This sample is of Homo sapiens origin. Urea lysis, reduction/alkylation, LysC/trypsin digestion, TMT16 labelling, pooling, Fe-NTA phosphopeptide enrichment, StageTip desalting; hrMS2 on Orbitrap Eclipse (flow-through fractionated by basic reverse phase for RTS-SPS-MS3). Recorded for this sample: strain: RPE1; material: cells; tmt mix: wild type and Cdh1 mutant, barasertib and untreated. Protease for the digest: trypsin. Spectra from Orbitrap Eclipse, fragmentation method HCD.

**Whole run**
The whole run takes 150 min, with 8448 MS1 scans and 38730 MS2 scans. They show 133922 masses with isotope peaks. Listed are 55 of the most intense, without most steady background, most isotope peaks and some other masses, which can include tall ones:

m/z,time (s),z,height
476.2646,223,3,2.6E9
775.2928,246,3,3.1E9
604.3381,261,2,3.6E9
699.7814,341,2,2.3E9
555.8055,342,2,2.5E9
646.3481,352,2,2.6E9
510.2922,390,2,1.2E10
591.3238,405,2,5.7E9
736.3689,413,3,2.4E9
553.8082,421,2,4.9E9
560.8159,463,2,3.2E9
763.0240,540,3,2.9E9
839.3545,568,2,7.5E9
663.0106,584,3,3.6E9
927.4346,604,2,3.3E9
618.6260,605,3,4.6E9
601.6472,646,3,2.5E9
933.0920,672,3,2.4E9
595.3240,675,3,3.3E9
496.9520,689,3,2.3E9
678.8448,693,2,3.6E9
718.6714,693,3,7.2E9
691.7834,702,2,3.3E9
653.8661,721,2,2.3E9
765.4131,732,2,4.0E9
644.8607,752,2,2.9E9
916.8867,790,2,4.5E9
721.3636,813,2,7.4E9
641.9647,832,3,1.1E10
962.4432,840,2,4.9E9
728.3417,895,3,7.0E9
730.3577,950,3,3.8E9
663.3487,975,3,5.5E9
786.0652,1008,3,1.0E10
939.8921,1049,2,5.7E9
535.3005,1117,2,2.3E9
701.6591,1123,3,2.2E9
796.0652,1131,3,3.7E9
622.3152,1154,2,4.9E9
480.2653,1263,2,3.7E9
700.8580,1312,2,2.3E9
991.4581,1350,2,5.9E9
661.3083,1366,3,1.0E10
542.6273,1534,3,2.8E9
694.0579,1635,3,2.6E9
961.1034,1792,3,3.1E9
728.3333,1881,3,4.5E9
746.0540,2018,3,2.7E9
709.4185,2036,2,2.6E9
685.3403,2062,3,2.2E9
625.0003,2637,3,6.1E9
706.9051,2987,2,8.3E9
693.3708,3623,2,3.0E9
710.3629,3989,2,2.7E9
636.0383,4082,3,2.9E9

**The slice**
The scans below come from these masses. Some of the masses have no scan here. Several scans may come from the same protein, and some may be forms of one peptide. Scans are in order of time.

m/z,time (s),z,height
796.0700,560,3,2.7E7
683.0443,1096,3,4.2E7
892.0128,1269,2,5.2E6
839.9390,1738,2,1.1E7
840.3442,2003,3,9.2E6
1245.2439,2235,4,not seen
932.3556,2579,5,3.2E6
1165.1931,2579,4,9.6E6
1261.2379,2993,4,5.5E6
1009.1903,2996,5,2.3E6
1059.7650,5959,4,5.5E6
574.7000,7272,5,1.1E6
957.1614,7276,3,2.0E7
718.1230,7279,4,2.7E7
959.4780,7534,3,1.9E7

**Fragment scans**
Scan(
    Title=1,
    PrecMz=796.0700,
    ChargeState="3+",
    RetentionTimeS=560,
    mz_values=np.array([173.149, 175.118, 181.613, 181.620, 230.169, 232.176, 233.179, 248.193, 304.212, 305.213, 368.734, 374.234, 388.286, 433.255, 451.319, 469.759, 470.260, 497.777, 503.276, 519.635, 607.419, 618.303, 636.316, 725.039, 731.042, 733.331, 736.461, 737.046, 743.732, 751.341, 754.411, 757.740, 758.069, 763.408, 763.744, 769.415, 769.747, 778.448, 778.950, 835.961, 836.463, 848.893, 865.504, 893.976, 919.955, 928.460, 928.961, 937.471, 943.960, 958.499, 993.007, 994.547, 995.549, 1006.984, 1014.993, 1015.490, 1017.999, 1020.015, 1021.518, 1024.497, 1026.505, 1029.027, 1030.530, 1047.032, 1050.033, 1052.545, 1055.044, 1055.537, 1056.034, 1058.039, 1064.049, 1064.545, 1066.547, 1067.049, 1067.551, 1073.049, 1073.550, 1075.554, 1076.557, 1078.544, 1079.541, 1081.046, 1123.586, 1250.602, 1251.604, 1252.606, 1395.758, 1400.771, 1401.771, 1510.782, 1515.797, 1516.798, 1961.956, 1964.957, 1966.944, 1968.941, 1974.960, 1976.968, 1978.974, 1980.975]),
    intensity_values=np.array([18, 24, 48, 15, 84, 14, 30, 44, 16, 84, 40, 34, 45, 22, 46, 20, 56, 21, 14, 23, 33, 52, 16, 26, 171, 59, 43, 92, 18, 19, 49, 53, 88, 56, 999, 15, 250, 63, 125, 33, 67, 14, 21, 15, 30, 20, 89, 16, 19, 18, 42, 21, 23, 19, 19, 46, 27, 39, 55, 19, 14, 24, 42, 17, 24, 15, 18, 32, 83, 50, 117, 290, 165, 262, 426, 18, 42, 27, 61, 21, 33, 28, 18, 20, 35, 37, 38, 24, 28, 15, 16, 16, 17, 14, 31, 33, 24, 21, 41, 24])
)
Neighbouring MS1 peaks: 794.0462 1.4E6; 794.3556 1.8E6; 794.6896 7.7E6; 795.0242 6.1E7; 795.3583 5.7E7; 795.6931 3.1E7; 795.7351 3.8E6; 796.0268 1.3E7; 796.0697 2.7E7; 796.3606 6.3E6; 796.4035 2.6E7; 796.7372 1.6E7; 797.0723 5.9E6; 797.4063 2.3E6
Best candidate: [TMTpro]-S[Phospho]EDDK[TMTpro]EEEERK[TMTpro]
Confidence: strong
Protein: Cell division cycle and apoptosis regulator protein 1 (CCAR1, Q8IX12)
Peak assignments: 304.212 -> y2++, 305.213 -> tag ion, 368.734 -> y3++, 433.255 -> y4++, 451.319 -> y1, 497.777 -> y5++, 503.276 -> b2-H3PO4, 607.419 -> y2, 618.303 -> b3-H3PO4, 733.331 -> b4-H3PO4, 736.461 -> y3, 763.408 -> prec-H3PO4+++, 778.448 -> y7++, 835.961 -> y8++, 865.504 -> y4, 994.547 -> y5, 995.549 -> y5 13C, 1123.586 -> y6

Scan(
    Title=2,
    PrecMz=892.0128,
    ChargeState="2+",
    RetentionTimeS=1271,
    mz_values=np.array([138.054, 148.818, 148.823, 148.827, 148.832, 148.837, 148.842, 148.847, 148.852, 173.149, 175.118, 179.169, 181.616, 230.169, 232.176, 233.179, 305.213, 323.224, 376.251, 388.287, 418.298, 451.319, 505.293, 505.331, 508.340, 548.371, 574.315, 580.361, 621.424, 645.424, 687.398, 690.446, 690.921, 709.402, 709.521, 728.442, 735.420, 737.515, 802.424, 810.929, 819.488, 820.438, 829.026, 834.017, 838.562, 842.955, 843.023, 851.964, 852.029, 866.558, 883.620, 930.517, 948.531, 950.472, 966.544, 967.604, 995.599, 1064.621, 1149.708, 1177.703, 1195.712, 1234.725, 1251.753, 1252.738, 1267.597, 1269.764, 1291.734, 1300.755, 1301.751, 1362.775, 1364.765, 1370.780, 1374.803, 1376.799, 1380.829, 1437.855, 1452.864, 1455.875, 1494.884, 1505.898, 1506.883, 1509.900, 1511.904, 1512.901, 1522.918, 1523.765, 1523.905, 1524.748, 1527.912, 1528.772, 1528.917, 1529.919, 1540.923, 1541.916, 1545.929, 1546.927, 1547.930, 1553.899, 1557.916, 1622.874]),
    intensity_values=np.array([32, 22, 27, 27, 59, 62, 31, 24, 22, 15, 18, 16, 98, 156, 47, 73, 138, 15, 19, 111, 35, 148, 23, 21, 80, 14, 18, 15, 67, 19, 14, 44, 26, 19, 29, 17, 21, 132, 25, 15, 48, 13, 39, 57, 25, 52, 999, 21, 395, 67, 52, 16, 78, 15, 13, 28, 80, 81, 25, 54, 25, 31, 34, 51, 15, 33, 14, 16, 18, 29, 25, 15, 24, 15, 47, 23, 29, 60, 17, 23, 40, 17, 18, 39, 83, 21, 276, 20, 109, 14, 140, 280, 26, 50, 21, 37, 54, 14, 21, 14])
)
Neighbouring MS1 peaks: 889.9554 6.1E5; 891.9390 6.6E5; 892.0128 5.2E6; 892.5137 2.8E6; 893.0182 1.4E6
Best candidate: [TMTpro]-K[TMTpro]EES[Phospho]LGK[TMTpro]
Confidence: very strong
Protein: Golgin subfamily A member 1 (GOLGA1, Q92805)
Peak assignments: 305.213 -> tag ion, 451.319 -> y1, 508.340 -> y2, 621.424 -> y3, 690.446 -> y4-H3PO4, 709.521 -> a1, 737.515 -> b1, 819.488 -> y5-H3PO4, 838.562 -> a2, 843.023 -> prec-H3PO4++, 866.558 -> b2, 948.531 -> y6-H3PO4, 967.604 -> a3, 995.599 -> b3, 1064.621 -> b4-H3PO4, 1177.703 -> b5-H3PO4, 1234.725 -> b6-H3PO4

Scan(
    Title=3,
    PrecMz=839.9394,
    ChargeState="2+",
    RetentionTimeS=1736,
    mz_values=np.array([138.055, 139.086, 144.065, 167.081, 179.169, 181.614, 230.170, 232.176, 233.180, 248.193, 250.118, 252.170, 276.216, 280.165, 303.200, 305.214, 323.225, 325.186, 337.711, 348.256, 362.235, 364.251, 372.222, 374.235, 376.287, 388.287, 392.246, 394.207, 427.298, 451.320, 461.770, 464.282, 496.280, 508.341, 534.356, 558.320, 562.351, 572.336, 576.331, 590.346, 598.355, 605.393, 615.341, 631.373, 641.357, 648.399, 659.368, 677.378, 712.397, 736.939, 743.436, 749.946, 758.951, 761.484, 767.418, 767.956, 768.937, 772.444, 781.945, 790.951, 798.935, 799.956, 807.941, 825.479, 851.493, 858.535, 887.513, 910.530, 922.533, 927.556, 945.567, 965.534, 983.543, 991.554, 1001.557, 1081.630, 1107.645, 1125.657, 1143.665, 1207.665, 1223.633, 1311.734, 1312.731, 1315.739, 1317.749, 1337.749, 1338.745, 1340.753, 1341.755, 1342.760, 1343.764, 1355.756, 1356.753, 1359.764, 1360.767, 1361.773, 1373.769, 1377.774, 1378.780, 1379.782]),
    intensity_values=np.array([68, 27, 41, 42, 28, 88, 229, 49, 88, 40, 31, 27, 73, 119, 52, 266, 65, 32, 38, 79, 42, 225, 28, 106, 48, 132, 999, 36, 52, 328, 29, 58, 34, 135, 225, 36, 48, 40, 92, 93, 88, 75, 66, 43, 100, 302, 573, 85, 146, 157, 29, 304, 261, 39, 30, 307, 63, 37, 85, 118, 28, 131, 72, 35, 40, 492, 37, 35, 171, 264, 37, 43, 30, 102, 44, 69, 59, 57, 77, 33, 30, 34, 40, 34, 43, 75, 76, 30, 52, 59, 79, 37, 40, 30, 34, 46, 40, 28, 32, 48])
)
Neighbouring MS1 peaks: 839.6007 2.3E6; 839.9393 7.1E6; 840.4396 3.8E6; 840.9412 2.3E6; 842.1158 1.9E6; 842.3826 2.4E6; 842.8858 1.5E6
Best candidate: [TMTpro]-SPTS[Phospho]PLNM[Oxidation]K[TMTpro]
Confidence: very strong
Protein: SWI/SNF-related matrix-associated actin-dependent regulator of chromatin subfamily A member 1 (SMARCA1, P28370)
Peak assignments: 305.214 -> tag ion, 325.186 -> internal-PLN, 364.251 -> a1, 392.246 -> b1, 451.320 -> y1, 461.770 -> y5++, 496.280 -> y6-H3PO4++, 534.356 -> y2-CH4SO, 562.351 -> a3, 572.336 -> b3-H2O, 590.346 -> b3, 598.355 -> y2, 648.399 -> y3-CH4SO, 659.368 -> b4-H3PO4, 712.397 -> y3, 761.484 -> y4-CH4SO, 790.951 -> prec-H3PO4++, 807.941 -> prec-CH4SO++, 825.479 -> y4, 858.535 -> y5-CH4SO, 922.533 -> y5, 983.543 -> b7-H3PO4, 991.554 -> y6-H3PO4, 1223.633 -> y8-CH4SO

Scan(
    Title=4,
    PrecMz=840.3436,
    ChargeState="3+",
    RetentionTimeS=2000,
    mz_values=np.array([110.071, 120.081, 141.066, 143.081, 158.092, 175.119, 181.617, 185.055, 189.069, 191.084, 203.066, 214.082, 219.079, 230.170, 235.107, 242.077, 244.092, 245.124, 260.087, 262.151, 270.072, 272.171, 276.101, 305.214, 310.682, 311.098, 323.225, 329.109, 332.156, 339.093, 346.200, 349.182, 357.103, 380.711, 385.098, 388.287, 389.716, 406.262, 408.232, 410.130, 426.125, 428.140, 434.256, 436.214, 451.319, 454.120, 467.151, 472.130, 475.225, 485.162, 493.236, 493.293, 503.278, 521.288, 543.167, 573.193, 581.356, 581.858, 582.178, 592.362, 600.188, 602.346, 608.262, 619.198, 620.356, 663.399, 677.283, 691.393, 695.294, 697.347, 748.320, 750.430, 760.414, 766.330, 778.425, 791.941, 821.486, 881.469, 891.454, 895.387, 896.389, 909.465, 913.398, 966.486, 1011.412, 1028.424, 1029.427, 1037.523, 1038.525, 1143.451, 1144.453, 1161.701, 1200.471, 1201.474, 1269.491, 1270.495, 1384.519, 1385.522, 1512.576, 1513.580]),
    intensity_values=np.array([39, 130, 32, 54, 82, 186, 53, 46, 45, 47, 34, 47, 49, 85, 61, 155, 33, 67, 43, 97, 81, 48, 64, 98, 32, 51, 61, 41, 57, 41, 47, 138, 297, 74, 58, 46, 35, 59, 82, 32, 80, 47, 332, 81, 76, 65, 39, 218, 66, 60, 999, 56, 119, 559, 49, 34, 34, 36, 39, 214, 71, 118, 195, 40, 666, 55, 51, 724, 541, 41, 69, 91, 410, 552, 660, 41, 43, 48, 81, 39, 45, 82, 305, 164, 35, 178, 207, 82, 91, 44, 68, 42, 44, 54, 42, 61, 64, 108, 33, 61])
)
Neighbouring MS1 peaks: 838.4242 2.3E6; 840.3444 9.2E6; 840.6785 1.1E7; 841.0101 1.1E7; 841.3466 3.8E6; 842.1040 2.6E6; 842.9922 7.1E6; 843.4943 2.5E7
Best candidate: [TMTpro]-ESVASMGADS[Phospho]GDDFASDGSSSR
Confidence: very strong
Protein: Golgin subfamily A member 1 (GOLGA1, Q92805)
Peak assignments: 120.081 -> imm. F, 158.092 -> y1-NH3, 175.119 -> y1, 185.055 -> internal-SD-H2O, 189.069 -> internal-MG, 191.084 -> internal-SM-CO, 203.066 -> internal-SD, 219.079 -> internal-SM, 242.077 -> internal-SDG-H2O, 244.092 -> internal-GAD, 245.124 -> y2-NH3, 260.087 -> internal-SDG, 262.151 -> y2, 276.101 -> internal-SMG, 305.214 -> tag ion, 332.156 -> y3-NH3, 349.182 -> y3, 406.262 -> a1, 434.256 -> b1, 436.214 -> y4, 475.225 -> y5-H2O, 493.236 -> y5, 493.293 -> a2, 503.278 -> b2-H2O, 521.288 -> b2, 592.362 -> a3, 602.346 -> b3-H2O, 608.262 -> y6, 620.356 -> b3, 663.399 -> a4, 677.283 -> y7-H2O, 691.393 -> b4, 695.294 -> y7, 748.320 -> y8-H2O, 750.430 -> a5, 760.414 -> b5-H2O, 766.330 -> y8, 778.425 -> b5, 881.469 -> a6, 891.454 -> b6-H2O, 895.387 -> y9-H2O, 909.465 -> b6, 913.398 -> y9, 966.486 -> b7, 1028.424 -> y10, 1029.427 -> y10 13C, 1037.523 -> b8, 1038.525 -> b8 13C, 1143.451 -> y11, 1200.471 -> y12, 1201.474 -> y12 13C, 1269.491 -> y13-H3PO4, 1270.495 -> y13-H3PO4 13C, 1384.519 -> y14-H3PO4, 1512.576 -> y16-H3PO4

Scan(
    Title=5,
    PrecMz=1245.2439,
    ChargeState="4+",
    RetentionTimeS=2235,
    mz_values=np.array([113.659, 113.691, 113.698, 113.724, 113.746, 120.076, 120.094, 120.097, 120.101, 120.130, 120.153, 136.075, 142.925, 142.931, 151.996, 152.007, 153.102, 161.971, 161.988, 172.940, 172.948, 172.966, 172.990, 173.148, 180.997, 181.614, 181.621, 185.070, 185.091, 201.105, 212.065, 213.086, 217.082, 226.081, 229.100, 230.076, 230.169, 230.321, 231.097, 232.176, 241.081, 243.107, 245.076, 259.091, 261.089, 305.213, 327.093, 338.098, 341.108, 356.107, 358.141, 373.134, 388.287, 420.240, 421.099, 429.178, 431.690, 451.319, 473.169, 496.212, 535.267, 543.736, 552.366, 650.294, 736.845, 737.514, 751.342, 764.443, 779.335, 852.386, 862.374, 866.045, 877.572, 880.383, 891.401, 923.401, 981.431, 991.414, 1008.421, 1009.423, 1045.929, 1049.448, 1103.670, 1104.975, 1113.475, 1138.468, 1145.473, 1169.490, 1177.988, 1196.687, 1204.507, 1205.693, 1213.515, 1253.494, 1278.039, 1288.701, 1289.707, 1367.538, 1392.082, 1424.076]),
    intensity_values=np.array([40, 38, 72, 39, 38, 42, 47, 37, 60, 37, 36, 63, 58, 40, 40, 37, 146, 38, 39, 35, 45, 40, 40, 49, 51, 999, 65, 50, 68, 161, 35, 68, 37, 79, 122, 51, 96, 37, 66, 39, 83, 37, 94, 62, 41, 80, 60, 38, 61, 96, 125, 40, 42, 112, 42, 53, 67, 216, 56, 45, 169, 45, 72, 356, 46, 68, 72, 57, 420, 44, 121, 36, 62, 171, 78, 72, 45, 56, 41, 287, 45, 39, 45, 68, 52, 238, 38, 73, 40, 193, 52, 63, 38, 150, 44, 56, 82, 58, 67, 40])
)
Best candidate: [TMTpro]-DDDETEEDNNQDEYDPMEAEEAEDEEDDRDEEEM[Oxidation]TK[TMTpro]
Confidence: strong
Protein: Cell division cycle and apoptosis regulator protein 1 (CCAR1, Q8IX12)
Peak assignments: 136.075 -> imm. Y, 305.213 -> tag ion, 358.141 -> internal-PME, 373.134 -> internal-QDE, 420.240 -> b1, 429.178 -> internal-PMEA, 451.319 -> y1, 473.169 -> internal-DPME, 535.267 -> b2, 552.366 -> y2, 650.294 -> b3, 736.845 -> y9++, 751.342 -> a4, 764.443 -> y4-CH4SO, 779.335 -> b4, 852.386 -> a5, 862.374 -> b5-H2O, 880.383 -> b5, 891.401 -> y12-CH4SO++, 923.401 -> y12++, 981.431 -> a6, 991.414 -> b6-H2O, 1009.423 -> b6, 1113.475 -> y16-CH4SO++, 1138.468 -> b7, 1145.473 -> y16++, 1253.494 -> b8, 1367.538 -> b9, 1392.082 -> y21-CH4SO++, 1424.076 -> y21++

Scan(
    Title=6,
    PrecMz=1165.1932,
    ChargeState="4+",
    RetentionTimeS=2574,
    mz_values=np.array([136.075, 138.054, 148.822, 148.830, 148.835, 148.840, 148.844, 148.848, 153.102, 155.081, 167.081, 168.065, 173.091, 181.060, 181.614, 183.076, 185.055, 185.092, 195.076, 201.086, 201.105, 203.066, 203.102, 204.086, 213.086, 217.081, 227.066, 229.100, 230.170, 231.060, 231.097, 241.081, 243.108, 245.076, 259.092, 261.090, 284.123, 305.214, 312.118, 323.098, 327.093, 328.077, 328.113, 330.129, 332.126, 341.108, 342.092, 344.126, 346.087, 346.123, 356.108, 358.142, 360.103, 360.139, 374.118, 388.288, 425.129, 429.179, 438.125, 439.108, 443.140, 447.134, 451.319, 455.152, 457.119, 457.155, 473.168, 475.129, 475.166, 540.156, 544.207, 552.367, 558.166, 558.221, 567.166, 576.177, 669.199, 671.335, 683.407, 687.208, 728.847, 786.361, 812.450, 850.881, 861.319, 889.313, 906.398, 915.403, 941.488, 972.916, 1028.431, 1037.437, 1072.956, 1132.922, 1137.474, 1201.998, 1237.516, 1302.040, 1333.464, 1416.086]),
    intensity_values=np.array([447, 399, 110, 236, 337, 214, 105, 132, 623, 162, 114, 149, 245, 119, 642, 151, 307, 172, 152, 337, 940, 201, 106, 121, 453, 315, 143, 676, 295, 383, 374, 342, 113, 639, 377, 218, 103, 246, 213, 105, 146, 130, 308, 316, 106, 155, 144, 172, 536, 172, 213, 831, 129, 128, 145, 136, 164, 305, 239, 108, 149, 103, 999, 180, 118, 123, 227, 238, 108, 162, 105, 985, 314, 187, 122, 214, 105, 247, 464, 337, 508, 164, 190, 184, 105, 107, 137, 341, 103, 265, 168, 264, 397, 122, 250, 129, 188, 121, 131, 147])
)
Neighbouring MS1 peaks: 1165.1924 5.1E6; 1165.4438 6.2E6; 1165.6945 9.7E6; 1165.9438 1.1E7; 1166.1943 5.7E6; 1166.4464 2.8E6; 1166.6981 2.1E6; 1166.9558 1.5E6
Best candidate: DDDETEEDNNQDEYDPMEAEEAEDEEDDRDEEEMTK[TMTpro]
Confidence: very strong
Protein: Cell division cycle and apoptosis regulator protein 1 (CCAR1, Q8IX12)
Peak assignments: 136.075 -> imm. Y, 203.066 -> a2, 231.060 -> b2, 305.214 -> tag ion, 312.118 -> internal-EAE-H2O, 328.077 -> b3-H2O, 328.113 -> internal-DET-H2O, 330.129 -> internal-EAE, 332.126 -> internal-MEA, 342.092 -> internal-DDE-H2O, 344.126 -> internal-DPM, 346.087 -> b3, 346.123 -> internal-DET, 356.108 -> internal-EED-H2O, 358.142 -> internal-PME, 360.103 -> internal-DDE, 360.139 -> internal-ETE, 374.118 -> internal-EED, 429.179 -> internal-PMEA, 447.134 -> a4, 451.319 -> y1, 457.119 -> b4-H2O, 473.168 -> internal-DPME, 475.129 -> b4, 475.166 -> internal-DETE, 552.367 -> y2, 558.166 -> b5-H2O, 558.221 -> internal-PMEAE, 576.177 -> b5, 671.335 -> y8++, 683.407 -> y3, 687.208 -> b6-H2O, 728.847 -> y9++, 786.361 -> y10++, 812.450 -> y4, 850.881 -> y11++, 906.398 -> y12-H2O++, 915.403 -> y12++, 941.488 -> y5, 972.916 -> y13++, 1028.431 -> y14-H2O++, 1037.437 -> y14++, 1072.956 -> y15++, 1137.474 -> y16++, 1201.998 -> y17++, 1237.516 -> y18++, 1302.040 -> y19++, 1416.086 -> y21++

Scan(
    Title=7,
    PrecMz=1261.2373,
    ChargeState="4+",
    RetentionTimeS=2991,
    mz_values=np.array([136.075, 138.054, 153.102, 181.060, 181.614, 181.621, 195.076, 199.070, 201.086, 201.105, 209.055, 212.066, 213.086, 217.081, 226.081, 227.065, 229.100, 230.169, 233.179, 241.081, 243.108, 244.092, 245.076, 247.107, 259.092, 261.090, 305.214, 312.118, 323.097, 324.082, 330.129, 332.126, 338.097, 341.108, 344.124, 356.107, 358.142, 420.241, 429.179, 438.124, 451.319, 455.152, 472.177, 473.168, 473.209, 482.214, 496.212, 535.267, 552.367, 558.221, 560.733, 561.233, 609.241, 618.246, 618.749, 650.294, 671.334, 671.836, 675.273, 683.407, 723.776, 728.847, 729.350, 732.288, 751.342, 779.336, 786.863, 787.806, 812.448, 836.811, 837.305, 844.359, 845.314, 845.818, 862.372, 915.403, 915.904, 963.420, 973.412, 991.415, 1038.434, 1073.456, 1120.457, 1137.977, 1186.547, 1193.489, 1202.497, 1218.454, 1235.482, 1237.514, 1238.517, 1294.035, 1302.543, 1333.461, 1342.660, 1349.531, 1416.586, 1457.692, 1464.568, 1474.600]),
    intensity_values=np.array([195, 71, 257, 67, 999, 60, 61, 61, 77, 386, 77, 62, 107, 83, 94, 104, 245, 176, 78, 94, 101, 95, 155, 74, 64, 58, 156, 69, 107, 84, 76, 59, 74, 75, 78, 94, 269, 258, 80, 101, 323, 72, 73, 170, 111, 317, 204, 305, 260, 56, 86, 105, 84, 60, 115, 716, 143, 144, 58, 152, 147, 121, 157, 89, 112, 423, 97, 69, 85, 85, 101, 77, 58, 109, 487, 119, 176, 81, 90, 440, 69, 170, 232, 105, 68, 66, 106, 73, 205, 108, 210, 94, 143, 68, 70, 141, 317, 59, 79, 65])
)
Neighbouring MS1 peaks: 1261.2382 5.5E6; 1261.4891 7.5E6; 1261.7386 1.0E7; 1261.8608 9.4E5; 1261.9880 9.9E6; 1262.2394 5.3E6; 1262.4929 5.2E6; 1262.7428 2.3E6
Compared with scan 6, the neutral mass is about 384.18 Da heavier. Shared peaks include scan 6's y1, y2, y3, y4, y8++, y9++, y12++ and y18++.
Best candidate: [TMTpro]-DDDET[Phospho]EEDNNQDEYDPMEAEEAEDEEDDRDEEEMTK[TMTpro]
Confidence: strong
Protein: Cell division cycle and apoptosis regulator protein 1 (CCAR1, Q8IX12)
Peak assignments: 136.075 -> imm. Y, 305.214 -> tag ion, 312.118 -> internal-EAE-H2O, 330.129 -> internal-EAE, 332.126 -> internal-MEA, 344.124 -> internal-DPM, 358.142 -> internal-PME, 420.241 -> b1, 429.179 -> internal-PMEA, 451.319 -> y1, 472.177 -> internal-DNNQ, 473.168 -> internal-DPME, 535.267 -> b2, 552.367 -> y2, 558.221 -> internal-PMEAE, 650.294 -> b3, 671.334 -> y8++, 671.836 -> y8++ 13C, 683.407 -> y3, 728.847 -> y9++, 729.350 -> y9++ 13C, 751.342 -> a4, 779.336 -> b4, 812.448 -> y4, 862.372 -> b5-H3PO4, 915.403 -> y12++, 915.904 -> y12++ 13C, 991.415 -> b6-H3PO4, 1120.457 -> b7-H3PO4, 1193.489 -> y17-NH3++, 1235.482 -> b8-H3PO4, 1237.514 -> y18++, 1333.461 -> b8, 1349.531 -> b9-H3PO4

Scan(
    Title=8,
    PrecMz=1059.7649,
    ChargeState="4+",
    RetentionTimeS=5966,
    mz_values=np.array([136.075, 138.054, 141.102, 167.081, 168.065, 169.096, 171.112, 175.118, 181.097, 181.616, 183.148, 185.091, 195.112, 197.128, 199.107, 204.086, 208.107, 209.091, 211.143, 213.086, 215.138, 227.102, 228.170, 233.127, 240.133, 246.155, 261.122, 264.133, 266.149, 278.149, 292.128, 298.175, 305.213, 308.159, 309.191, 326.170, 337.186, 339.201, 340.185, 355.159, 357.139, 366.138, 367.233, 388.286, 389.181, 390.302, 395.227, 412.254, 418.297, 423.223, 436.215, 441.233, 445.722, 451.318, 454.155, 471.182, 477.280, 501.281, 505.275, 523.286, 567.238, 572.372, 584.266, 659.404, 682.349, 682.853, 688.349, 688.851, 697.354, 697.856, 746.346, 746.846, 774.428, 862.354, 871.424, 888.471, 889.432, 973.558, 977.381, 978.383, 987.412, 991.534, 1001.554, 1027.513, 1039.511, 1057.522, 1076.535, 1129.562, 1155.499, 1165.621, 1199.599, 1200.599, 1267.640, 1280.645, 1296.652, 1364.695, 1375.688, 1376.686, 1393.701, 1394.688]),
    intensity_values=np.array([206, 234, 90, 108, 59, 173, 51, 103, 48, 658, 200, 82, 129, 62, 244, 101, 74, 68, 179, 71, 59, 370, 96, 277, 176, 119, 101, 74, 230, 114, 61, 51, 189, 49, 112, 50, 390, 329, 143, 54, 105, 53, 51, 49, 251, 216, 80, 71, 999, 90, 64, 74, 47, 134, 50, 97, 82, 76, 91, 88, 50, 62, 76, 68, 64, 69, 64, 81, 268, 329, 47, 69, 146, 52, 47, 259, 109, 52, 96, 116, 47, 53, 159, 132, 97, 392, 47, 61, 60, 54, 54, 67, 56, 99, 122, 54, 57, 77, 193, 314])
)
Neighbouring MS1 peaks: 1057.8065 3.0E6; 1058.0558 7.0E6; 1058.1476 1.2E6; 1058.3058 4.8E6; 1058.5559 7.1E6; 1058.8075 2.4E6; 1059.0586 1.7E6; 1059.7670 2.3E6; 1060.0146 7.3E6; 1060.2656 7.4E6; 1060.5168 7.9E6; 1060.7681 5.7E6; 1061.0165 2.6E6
Best candidate: [TMTpro]-LPGSDNLYDDPYQPEITPSPLQPPAAPAPTS[Phospho]TTSSAR
Confidence: very weak
Other possibilities: [TMTpro]-LPGSDNLYDDPYQPEITPSPLQPPAAPAPTSTTSS[Phospho]AR, very weak; [TMTpro]-LPGSDNLYDDPYQPEITPSPLQPPAAPAPTSTTS[Phospho]SAR, very weak; [TMTpro]-LPGSDNLYDDPYQPEITPSPLQPPAAPAPT[Phospho]STTSSAR, very weak
Protein: Serine/threonine-protein kinase TAO2 (TAOK2, Q9UL54), if the peptide is right
Peak assignments for the leading candidate: 136.075 -> imm. Y, 175.118 -> y1, 240.133 -> internal-PAA, 246.155 -> y2, 266.149 -> internal-PPA, 298.175 -> internal-SPL, 305.213 -> tag ion, 337.186 -> internal-PPAA, 339.201 -> internal-PLQ, 340.185 -> internal-PEI, 355.159 -> internal-QPE, 357.139 -> internal-PGSD, 389.181 -> internal-PYQ, 390.302 -> a1, 395.227 -> internal-PSPL, 418.297 -> b1, 441.233 -> internal-PEIT, 471.182 -> internal-PGSDN, 505.275 -> internal-PPAAPA, 523.286 -> internal-PSPLQ, 572.372 -> b3, 584.266 -> internal-PGSDNL, 659.404 -> b4, 697.354 -> y15-H3PO4++, 697.856 -> y15-H3PO4++ 13C, 746.346 -> y15++, 746.846 -> y15++ 13C, 774.428 -> b5, 888.471 -> b6, 889.432 -> y9-H3PO4, 973.558 -> a7, 987.412 -> y9, 1001.554 -> b7, 1057.522 -> y11-H3PO4, 1155.499 -> y11, 1199.599 -> y13-H3PO4, 1200.599 -> y13-H3PO4 13C, 1296.652 -> y14-H3PO4, 1393.701 -> y15-H3PO4

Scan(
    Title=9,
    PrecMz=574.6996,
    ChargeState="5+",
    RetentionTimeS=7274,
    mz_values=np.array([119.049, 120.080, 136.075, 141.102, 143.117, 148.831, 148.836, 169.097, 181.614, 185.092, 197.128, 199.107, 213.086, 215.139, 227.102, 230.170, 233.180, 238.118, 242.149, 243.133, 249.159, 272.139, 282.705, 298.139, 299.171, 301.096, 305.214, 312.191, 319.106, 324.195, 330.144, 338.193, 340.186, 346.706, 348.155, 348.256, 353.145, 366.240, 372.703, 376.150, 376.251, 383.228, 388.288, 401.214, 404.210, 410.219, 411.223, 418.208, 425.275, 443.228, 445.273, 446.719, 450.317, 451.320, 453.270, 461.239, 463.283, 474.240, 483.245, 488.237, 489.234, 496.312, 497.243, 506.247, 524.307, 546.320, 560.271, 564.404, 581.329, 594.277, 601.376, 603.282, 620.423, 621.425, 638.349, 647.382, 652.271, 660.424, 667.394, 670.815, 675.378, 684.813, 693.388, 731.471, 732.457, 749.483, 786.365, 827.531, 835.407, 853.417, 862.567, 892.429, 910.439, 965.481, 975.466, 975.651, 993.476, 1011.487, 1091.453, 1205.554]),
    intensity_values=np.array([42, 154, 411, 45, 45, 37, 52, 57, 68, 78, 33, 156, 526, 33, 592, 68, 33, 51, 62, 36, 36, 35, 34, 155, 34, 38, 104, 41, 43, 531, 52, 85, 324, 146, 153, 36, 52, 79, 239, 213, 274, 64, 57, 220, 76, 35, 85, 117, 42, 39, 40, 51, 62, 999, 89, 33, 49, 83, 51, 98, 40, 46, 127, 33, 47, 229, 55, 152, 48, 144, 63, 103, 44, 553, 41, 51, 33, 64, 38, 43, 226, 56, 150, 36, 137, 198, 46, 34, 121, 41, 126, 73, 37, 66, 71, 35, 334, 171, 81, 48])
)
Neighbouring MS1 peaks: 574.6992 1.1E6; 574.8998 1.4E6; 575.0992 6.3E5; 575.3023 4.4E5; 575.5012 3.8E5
Best candidate: [TMTpro]-AST[Phospho]FC[Carbamidomethyl]GTPDYIAPEILQGLK[TMTpro]
Confidence: strong
Protein: Protein kinase C delta type (PRKCD, Q05655)
Peak assignments: 120.080 -> imm. F, 136.075 -> imm. Y, 282.705 -> y2++, 298.139 -> internal-APE, 299.171 -> internal-LQG, 301.096 -> internal-C[Carbamidomethyl]GT-H2O, 305.214 -> tag ion, 319.106 -> internal-C[Carbamidomethyl]GT, 340.186 -> internal-PEI, 348.256 -> a1, 376.150 -> internal-PDY, 376.251 -> b1, 411.223 -> internal-IAPE, 445.273 -> b2-H2O, 451.320 -> y1, 453.270 -> internal-PEIL, 463.283 -> b2, 489.234 -> internal-PDYI, 546.320 -> b3-H3PO4, 560.271 -> internal-PDYIA, 564.404 -> y2, 581.329 -> internal-PEILQ, 601.376 -> y8++, 621.425 -> y3, 638.349 -> internal-PEILQG, 693.388 -> b4-H3PO4, 731.471 -> y4-H2O, 732.457 -> y4-NH3, 749.483 -> y4, 853.417 -> b5-H3PO4, 862.567 -> y5, 910.439 -> b6-H3PO4, 975.651 -> y6, 1011.487 -> b7-H3PO4, 1091.453 -> b7-H2O

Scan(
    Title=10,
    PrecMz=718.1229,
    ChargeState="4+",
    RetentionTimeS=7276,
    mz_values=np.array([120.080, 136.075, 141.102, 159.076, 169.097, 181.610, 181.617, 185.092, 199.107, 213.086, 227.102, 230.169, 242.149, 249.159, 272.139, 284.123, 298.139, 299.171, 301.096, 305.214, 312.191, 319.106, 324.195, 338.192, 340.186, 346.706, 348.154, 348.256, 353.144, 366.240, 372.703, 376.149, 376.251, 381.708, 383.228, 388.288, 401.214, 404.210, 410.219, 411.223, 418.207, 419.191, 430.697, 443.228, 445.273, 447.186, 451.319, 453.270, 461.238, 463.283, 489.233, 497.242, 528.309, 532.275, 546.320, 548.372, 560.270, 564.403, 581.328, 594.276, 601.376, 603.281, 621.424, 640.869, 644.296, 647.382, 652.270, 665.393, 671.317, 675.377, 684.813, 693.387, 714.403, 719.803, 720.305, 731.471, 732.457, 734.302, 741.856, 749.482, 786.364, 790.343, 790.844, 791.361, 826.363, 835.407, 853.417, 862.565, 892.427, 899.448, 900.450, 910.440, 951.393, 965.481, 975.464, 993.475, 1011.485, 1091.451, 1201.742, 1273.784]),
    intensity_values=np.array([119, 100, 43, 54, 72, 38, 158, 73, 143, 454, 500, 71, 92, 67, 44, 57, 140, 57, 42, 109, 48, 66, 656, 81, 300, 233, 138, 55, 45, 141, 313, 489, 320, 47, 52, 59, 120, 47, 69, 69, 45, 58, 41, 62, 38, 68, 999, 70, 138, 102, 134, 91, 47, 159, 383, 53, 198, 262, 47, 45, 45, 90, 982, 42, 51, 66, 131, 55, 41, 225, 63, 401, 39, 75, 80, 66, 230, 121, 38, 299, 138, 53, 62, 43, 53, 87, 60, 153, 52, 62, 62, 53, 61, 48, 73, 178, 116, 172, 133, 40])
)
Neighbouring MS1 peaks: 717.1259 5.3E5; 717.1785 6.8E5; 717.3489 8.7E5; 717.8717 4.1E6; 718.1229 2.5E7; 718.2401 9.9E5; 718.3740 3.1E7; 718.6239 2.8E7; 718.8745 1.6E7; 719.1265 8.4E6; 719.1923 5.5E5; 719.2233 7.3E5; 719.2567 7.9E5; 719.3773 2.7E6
The same neutral mass as scan 9, in a different charge state and at about the same time. Recurring here: that scan's b1, b2, y1, y2, y3, y4, y5 and y8++.
Best candidate: [TMTpro]-AST[Phospho]FC[Carbamidomethyl]GTPDYIAPEILQGLK[TMTpro]
Confidence: strong
Other possibilities: [TMTpro]-AS[Phospho]TFC[Carbamidomethyl]GTPDYIAPEILQGLK[TMTpro], very weak
Protein: Protein kinase C delta type (PRKCD, Q05655)
Peak assignments for the leading candidate: 120.080 -> imm. F, 136.075 -> imm. Y, 298.139 -> internal-APE, 299.171 -> internal-LQG, 301.096 -> internal-C[Carbamidomethyl]GT-H2O, 305.214 -> tag ion, 319.106 -> internal-C[Carbamidomethyl]GT, 340.186 -> internal-PEI, 348.256 -> a1, 376.149 -> internal-PDY, 376.251 -> b1, 411.223 -> internal-IAPE, 445.273 -> b2-H2O, 451.319 -> y1, 453.270 -> internal-PEIL, 463.283 -> b2, 489.233 -> internal-PDYI, 546.320 -> b3-H3PO4, 560.270 -> internal-PDYIA, 564.403 -> y2, 581.328 -> internal-PEILQ, 601.376 -> y8++, 621.424 -> y3, 644.296 -> b3, 693.387 -> b4-H3PO4, 731.471 -> y4-H2O, 732.457 -> y4-NH3, 749.482 -> y4, 791.361 -> b4, 853.417 -> b5-H3PO4, 862.565 -> y5, 910.440 -> b6-H3PO4, 951.393 -> b5, 1011.485 -> b7-H3PO4, 1091.451 -> b7-H2O, 1201.742 -> y8

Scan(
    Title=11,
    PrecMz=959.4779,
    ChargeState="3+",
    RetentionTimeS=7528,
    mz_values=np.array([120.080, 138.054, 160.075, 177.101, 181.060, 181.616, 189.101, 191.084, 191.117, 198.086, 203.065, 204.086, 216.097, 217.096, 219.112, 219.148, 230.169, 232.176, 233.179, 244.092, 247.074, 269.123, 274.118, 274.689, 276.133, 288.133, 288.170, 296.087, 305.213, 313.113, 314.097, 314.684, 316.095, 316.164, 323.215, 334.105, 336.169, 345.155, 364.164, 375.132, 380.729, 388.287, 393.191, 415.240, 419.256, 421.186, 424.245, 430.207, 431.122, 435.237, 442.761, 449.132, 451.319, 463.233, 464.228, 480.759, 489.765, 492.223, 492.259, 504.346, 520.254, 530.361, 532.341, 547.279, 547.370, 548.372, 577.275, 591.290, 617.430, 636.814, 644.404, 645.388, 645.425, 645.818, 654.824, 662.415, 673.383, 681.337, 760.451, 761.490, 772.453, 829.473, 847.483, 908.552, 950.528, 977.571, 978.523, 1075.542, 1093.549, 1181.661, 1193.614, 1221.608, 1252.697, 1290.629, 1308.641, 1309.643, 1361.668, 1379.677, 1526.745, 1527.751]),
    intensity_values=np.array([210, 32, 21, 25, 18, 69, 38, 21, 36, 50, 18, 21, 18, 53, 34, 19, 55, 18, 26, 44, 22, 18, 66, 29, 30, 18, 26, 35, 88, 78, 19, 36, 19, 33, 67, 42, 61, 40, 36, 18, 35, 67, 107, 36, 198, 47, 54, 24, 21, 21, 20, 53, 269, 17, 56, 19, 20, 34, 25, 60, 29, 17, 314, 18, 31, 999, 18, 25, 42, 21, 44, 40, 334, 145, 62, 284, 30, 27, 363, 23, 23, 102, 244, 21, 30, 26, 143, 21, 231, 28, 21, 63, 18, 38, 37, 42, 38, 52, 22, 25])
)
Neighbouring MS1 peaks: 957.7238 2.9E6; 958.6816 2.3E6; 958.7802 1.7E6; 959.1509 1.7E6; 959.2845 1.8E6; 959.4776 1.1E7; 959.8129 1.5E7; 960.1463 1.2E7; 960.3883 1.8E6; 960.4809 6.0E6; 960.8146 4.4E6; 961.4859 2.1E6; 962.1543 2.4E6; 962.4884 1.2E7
Best candidate: [TMTpro]-NLIDSMDQSAFAGFS[Phospho]FVNPK[TMTpro]
Confidence: very strong
Protein: Protein kinase C delta type (PRKCD, Q05655)
Peak assignments: 120.080 -> imm. F, 191.117 -> internal-AF-CO, 198.086 -> internal-QS-H2O, 203.065 -> internal-DS, 216.097 -> internal-QS, 219.112 -> internal-AF, 244.092 -> internal-DQ, 247.074 -> internal-MD, 274.689 -> y2++, 276.133 -> internal-FAG, 305.213 -> tag ion, 316.095 -> internal-DSM-H2O, 334.105 -> internal-DSM, 375.132 -> internal-MDQ, 419.256 -> b1, 449.132 -> internal-DSMD, 451.319 -> y1, 504.346 -> a2, 530.361 -> y2-H2O, 532.341 -> b2, 548.372 -> y2, 617.430 -> a3, 644.404 -> y3-H2O, 645.388 -> y3-NH3, 645.425 -> b3, 662.415 -> y3, 760.451 -> b4, 761.490 -> y4, 829.473 -> b5-H2O, 847.483 -> b5, 908.552 -> y5, 950.528 -> a6, 977.571 -> y6-H3PO4, 978.523 -> b6, 1075.542 -> y6, 1093.549 -> b7, 1181.661 -> y8-H3PO4, 1193.614 -> a8, 1221.608 -> b8, 1252.697 -> y9-H3PO4, 1290.629 -> b9-H2O, 1308.641 -> b9, 1309.643 -> b9 13C, 1361.668 -> b10-H2O, 1379.677 -> b10, 1526.745 -> b11, 1527.751 -> b11 13C

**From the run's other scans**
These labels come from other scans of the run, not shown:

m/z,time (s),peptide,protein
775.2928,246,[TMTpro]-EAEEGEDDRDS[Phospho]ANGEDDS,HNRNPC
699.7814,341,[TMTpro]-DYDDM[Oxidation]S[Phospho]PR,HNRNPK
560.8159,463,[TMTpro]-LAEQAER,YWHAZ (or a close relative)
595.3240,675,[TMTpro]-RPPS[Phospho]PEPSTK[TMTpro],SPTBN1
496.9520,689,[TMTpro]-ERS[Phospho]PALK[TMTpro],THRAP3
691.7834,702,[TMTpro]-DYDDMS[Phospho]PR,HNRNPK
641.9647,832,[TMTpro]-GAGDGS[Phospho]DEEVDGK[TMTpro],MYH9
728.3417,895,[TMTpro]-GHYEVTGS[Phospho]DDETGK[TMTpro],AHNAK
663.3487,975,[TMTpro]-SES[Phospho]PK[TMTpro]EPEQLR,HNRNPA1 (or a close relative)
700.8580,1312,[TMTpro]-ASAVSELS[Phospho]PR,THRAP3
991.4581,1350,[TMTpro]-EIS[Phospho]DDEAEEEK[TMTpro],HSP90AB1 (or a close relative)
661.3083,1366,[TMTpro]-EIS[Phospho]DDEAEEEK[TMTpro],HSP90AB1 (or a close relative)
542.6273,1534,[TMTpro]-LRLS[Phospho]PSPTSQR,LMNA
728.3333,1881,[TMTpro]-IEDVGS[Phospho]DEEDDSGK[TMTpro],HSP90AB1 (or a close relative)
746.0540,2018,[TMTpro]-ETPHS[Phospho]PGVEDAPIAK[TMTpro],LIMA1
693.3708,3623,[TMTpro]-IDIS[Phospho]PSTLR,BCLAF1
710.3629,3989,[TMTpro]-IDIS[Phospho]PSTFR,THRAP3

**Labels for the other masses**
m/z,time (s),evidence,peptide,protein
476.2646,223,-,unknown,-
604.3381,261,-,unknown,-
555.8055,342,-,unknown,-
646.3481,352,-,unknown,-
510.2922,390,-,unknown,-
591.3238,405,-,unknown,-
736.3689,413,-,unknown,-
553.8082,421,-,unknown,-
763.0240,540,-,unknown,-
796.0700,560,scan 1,[TMTpro]-S[Phospho]EDDK[TMTpro]EEEERK[TMTpro],CCAR1
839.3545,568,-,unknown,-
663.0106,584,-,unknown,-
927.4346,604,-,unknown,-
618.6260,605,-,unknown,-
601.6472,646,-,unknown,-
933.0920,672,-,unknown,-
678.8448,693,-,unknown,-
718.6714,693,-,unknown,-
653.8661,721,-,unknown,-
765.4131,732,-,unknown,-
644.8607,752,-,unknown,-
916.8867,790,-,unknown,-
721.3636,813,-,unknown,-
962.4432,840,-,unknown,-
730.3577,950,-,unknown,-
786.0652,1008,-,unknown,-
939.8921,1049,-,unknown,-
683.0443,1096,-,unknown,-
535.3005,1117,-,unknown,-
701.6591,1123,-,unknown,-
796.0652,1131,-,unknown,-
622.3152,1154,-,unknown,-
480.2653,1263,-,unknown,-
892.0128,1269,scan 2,[TMTpro]-K[TMTpro]EES[Phospho]LGK[TMTpro],GOLGA1
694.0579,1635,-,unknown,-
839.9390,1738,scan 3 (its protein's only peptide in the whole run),[TMTpro]-SPTS[Phospho]PLNM[Oxidation]K[TMTpro],SMARCA1 (rests on one peptide)
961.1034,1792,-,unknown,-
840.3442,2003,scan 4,[TMTpro]-ESVASMGADS[Phospho]GDDFASDGSSSR,GOLGA1
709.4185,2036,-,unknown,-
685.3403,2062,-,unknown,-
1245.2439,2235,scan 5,[TMTpro]-DDDETEEDNNQDEYDPMEAEEAEDEEDDRDEEEM[Oxidation]TK[TMTpro],CCAR1
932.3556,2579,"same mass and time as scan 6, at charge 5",DDDETEEDNNQDEYDPMEAEEAEDEEDDRDEEEMTK[TMTpro],CCAR1
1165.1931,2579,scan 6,DDDETEEDNNQDEYDPMEAEEAEDEEDDRDEEEMTK[TMTpro],CCAR1
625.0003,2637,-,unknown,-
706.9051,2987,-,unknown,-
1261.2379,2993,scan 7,[TMTpro]-DDDET[Phospho]EEDNNQDEYDPMEAEEAEDEEDDRDEEEMTK[TMTpro],CCAR1
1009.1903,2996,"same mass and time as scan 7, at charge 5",[TMTpro]-DDDET[Phospho]EEDNNQDEYDPMEAEEAEDEEDDRDEEEMTK[TMTpro],CCAR1
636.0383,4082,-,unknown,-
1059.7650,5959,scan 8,[TMTpro]-LPGSDNLYDDPYQPEITPSPLQPPAAPAPTS[Phospho]TTSSAR (only a guess),"TAOK2, if the peptide is right"
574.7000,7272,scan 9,[TMTpro]-AST[Phospho]FC[Carbamidomethyl]GTPDYIAPEILQGLK[TMTpro],PRKCD
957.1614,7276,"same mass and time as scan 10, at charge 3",[TMTpro]-AST[Phospho]FC[Carbamidomethyl]GTPDYIAPEILQGLK[TMTpro] (site uncertain),PRKCD
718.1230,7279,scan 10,[TMTpro]-AST[Phospho]FC[Carbamidomethyl]GTPDYIAPEILQGLK[TMTpro] (site uncertain),PRKCD
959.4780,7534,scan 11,[TMTpro]-NLIDSMDQSAFAGFS[Phospho]FVNPK[TMTpro],PRKCD

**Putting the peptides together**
- Scans 1, 5, 6 and 7: 2 peptides of Cell division cycle and apoptosis regulator protein 1 (CCAR1, Q8IX12). These scans cover residues 697-707 and 857-892 of its 1150 residues.
- Scans 2 and 4: 2 peptides of Golgin subfamily A member 1 (GOLGA1, Q92805). These scans cover residues 32-53 and 191-197 of its 767 residues.
- Scans 9, 10 and 11: 2 peptides of Protein kinase C delta type (PRKCD, Q05655). These scans cover residues 505-524 and 650-669 of its 676 residues.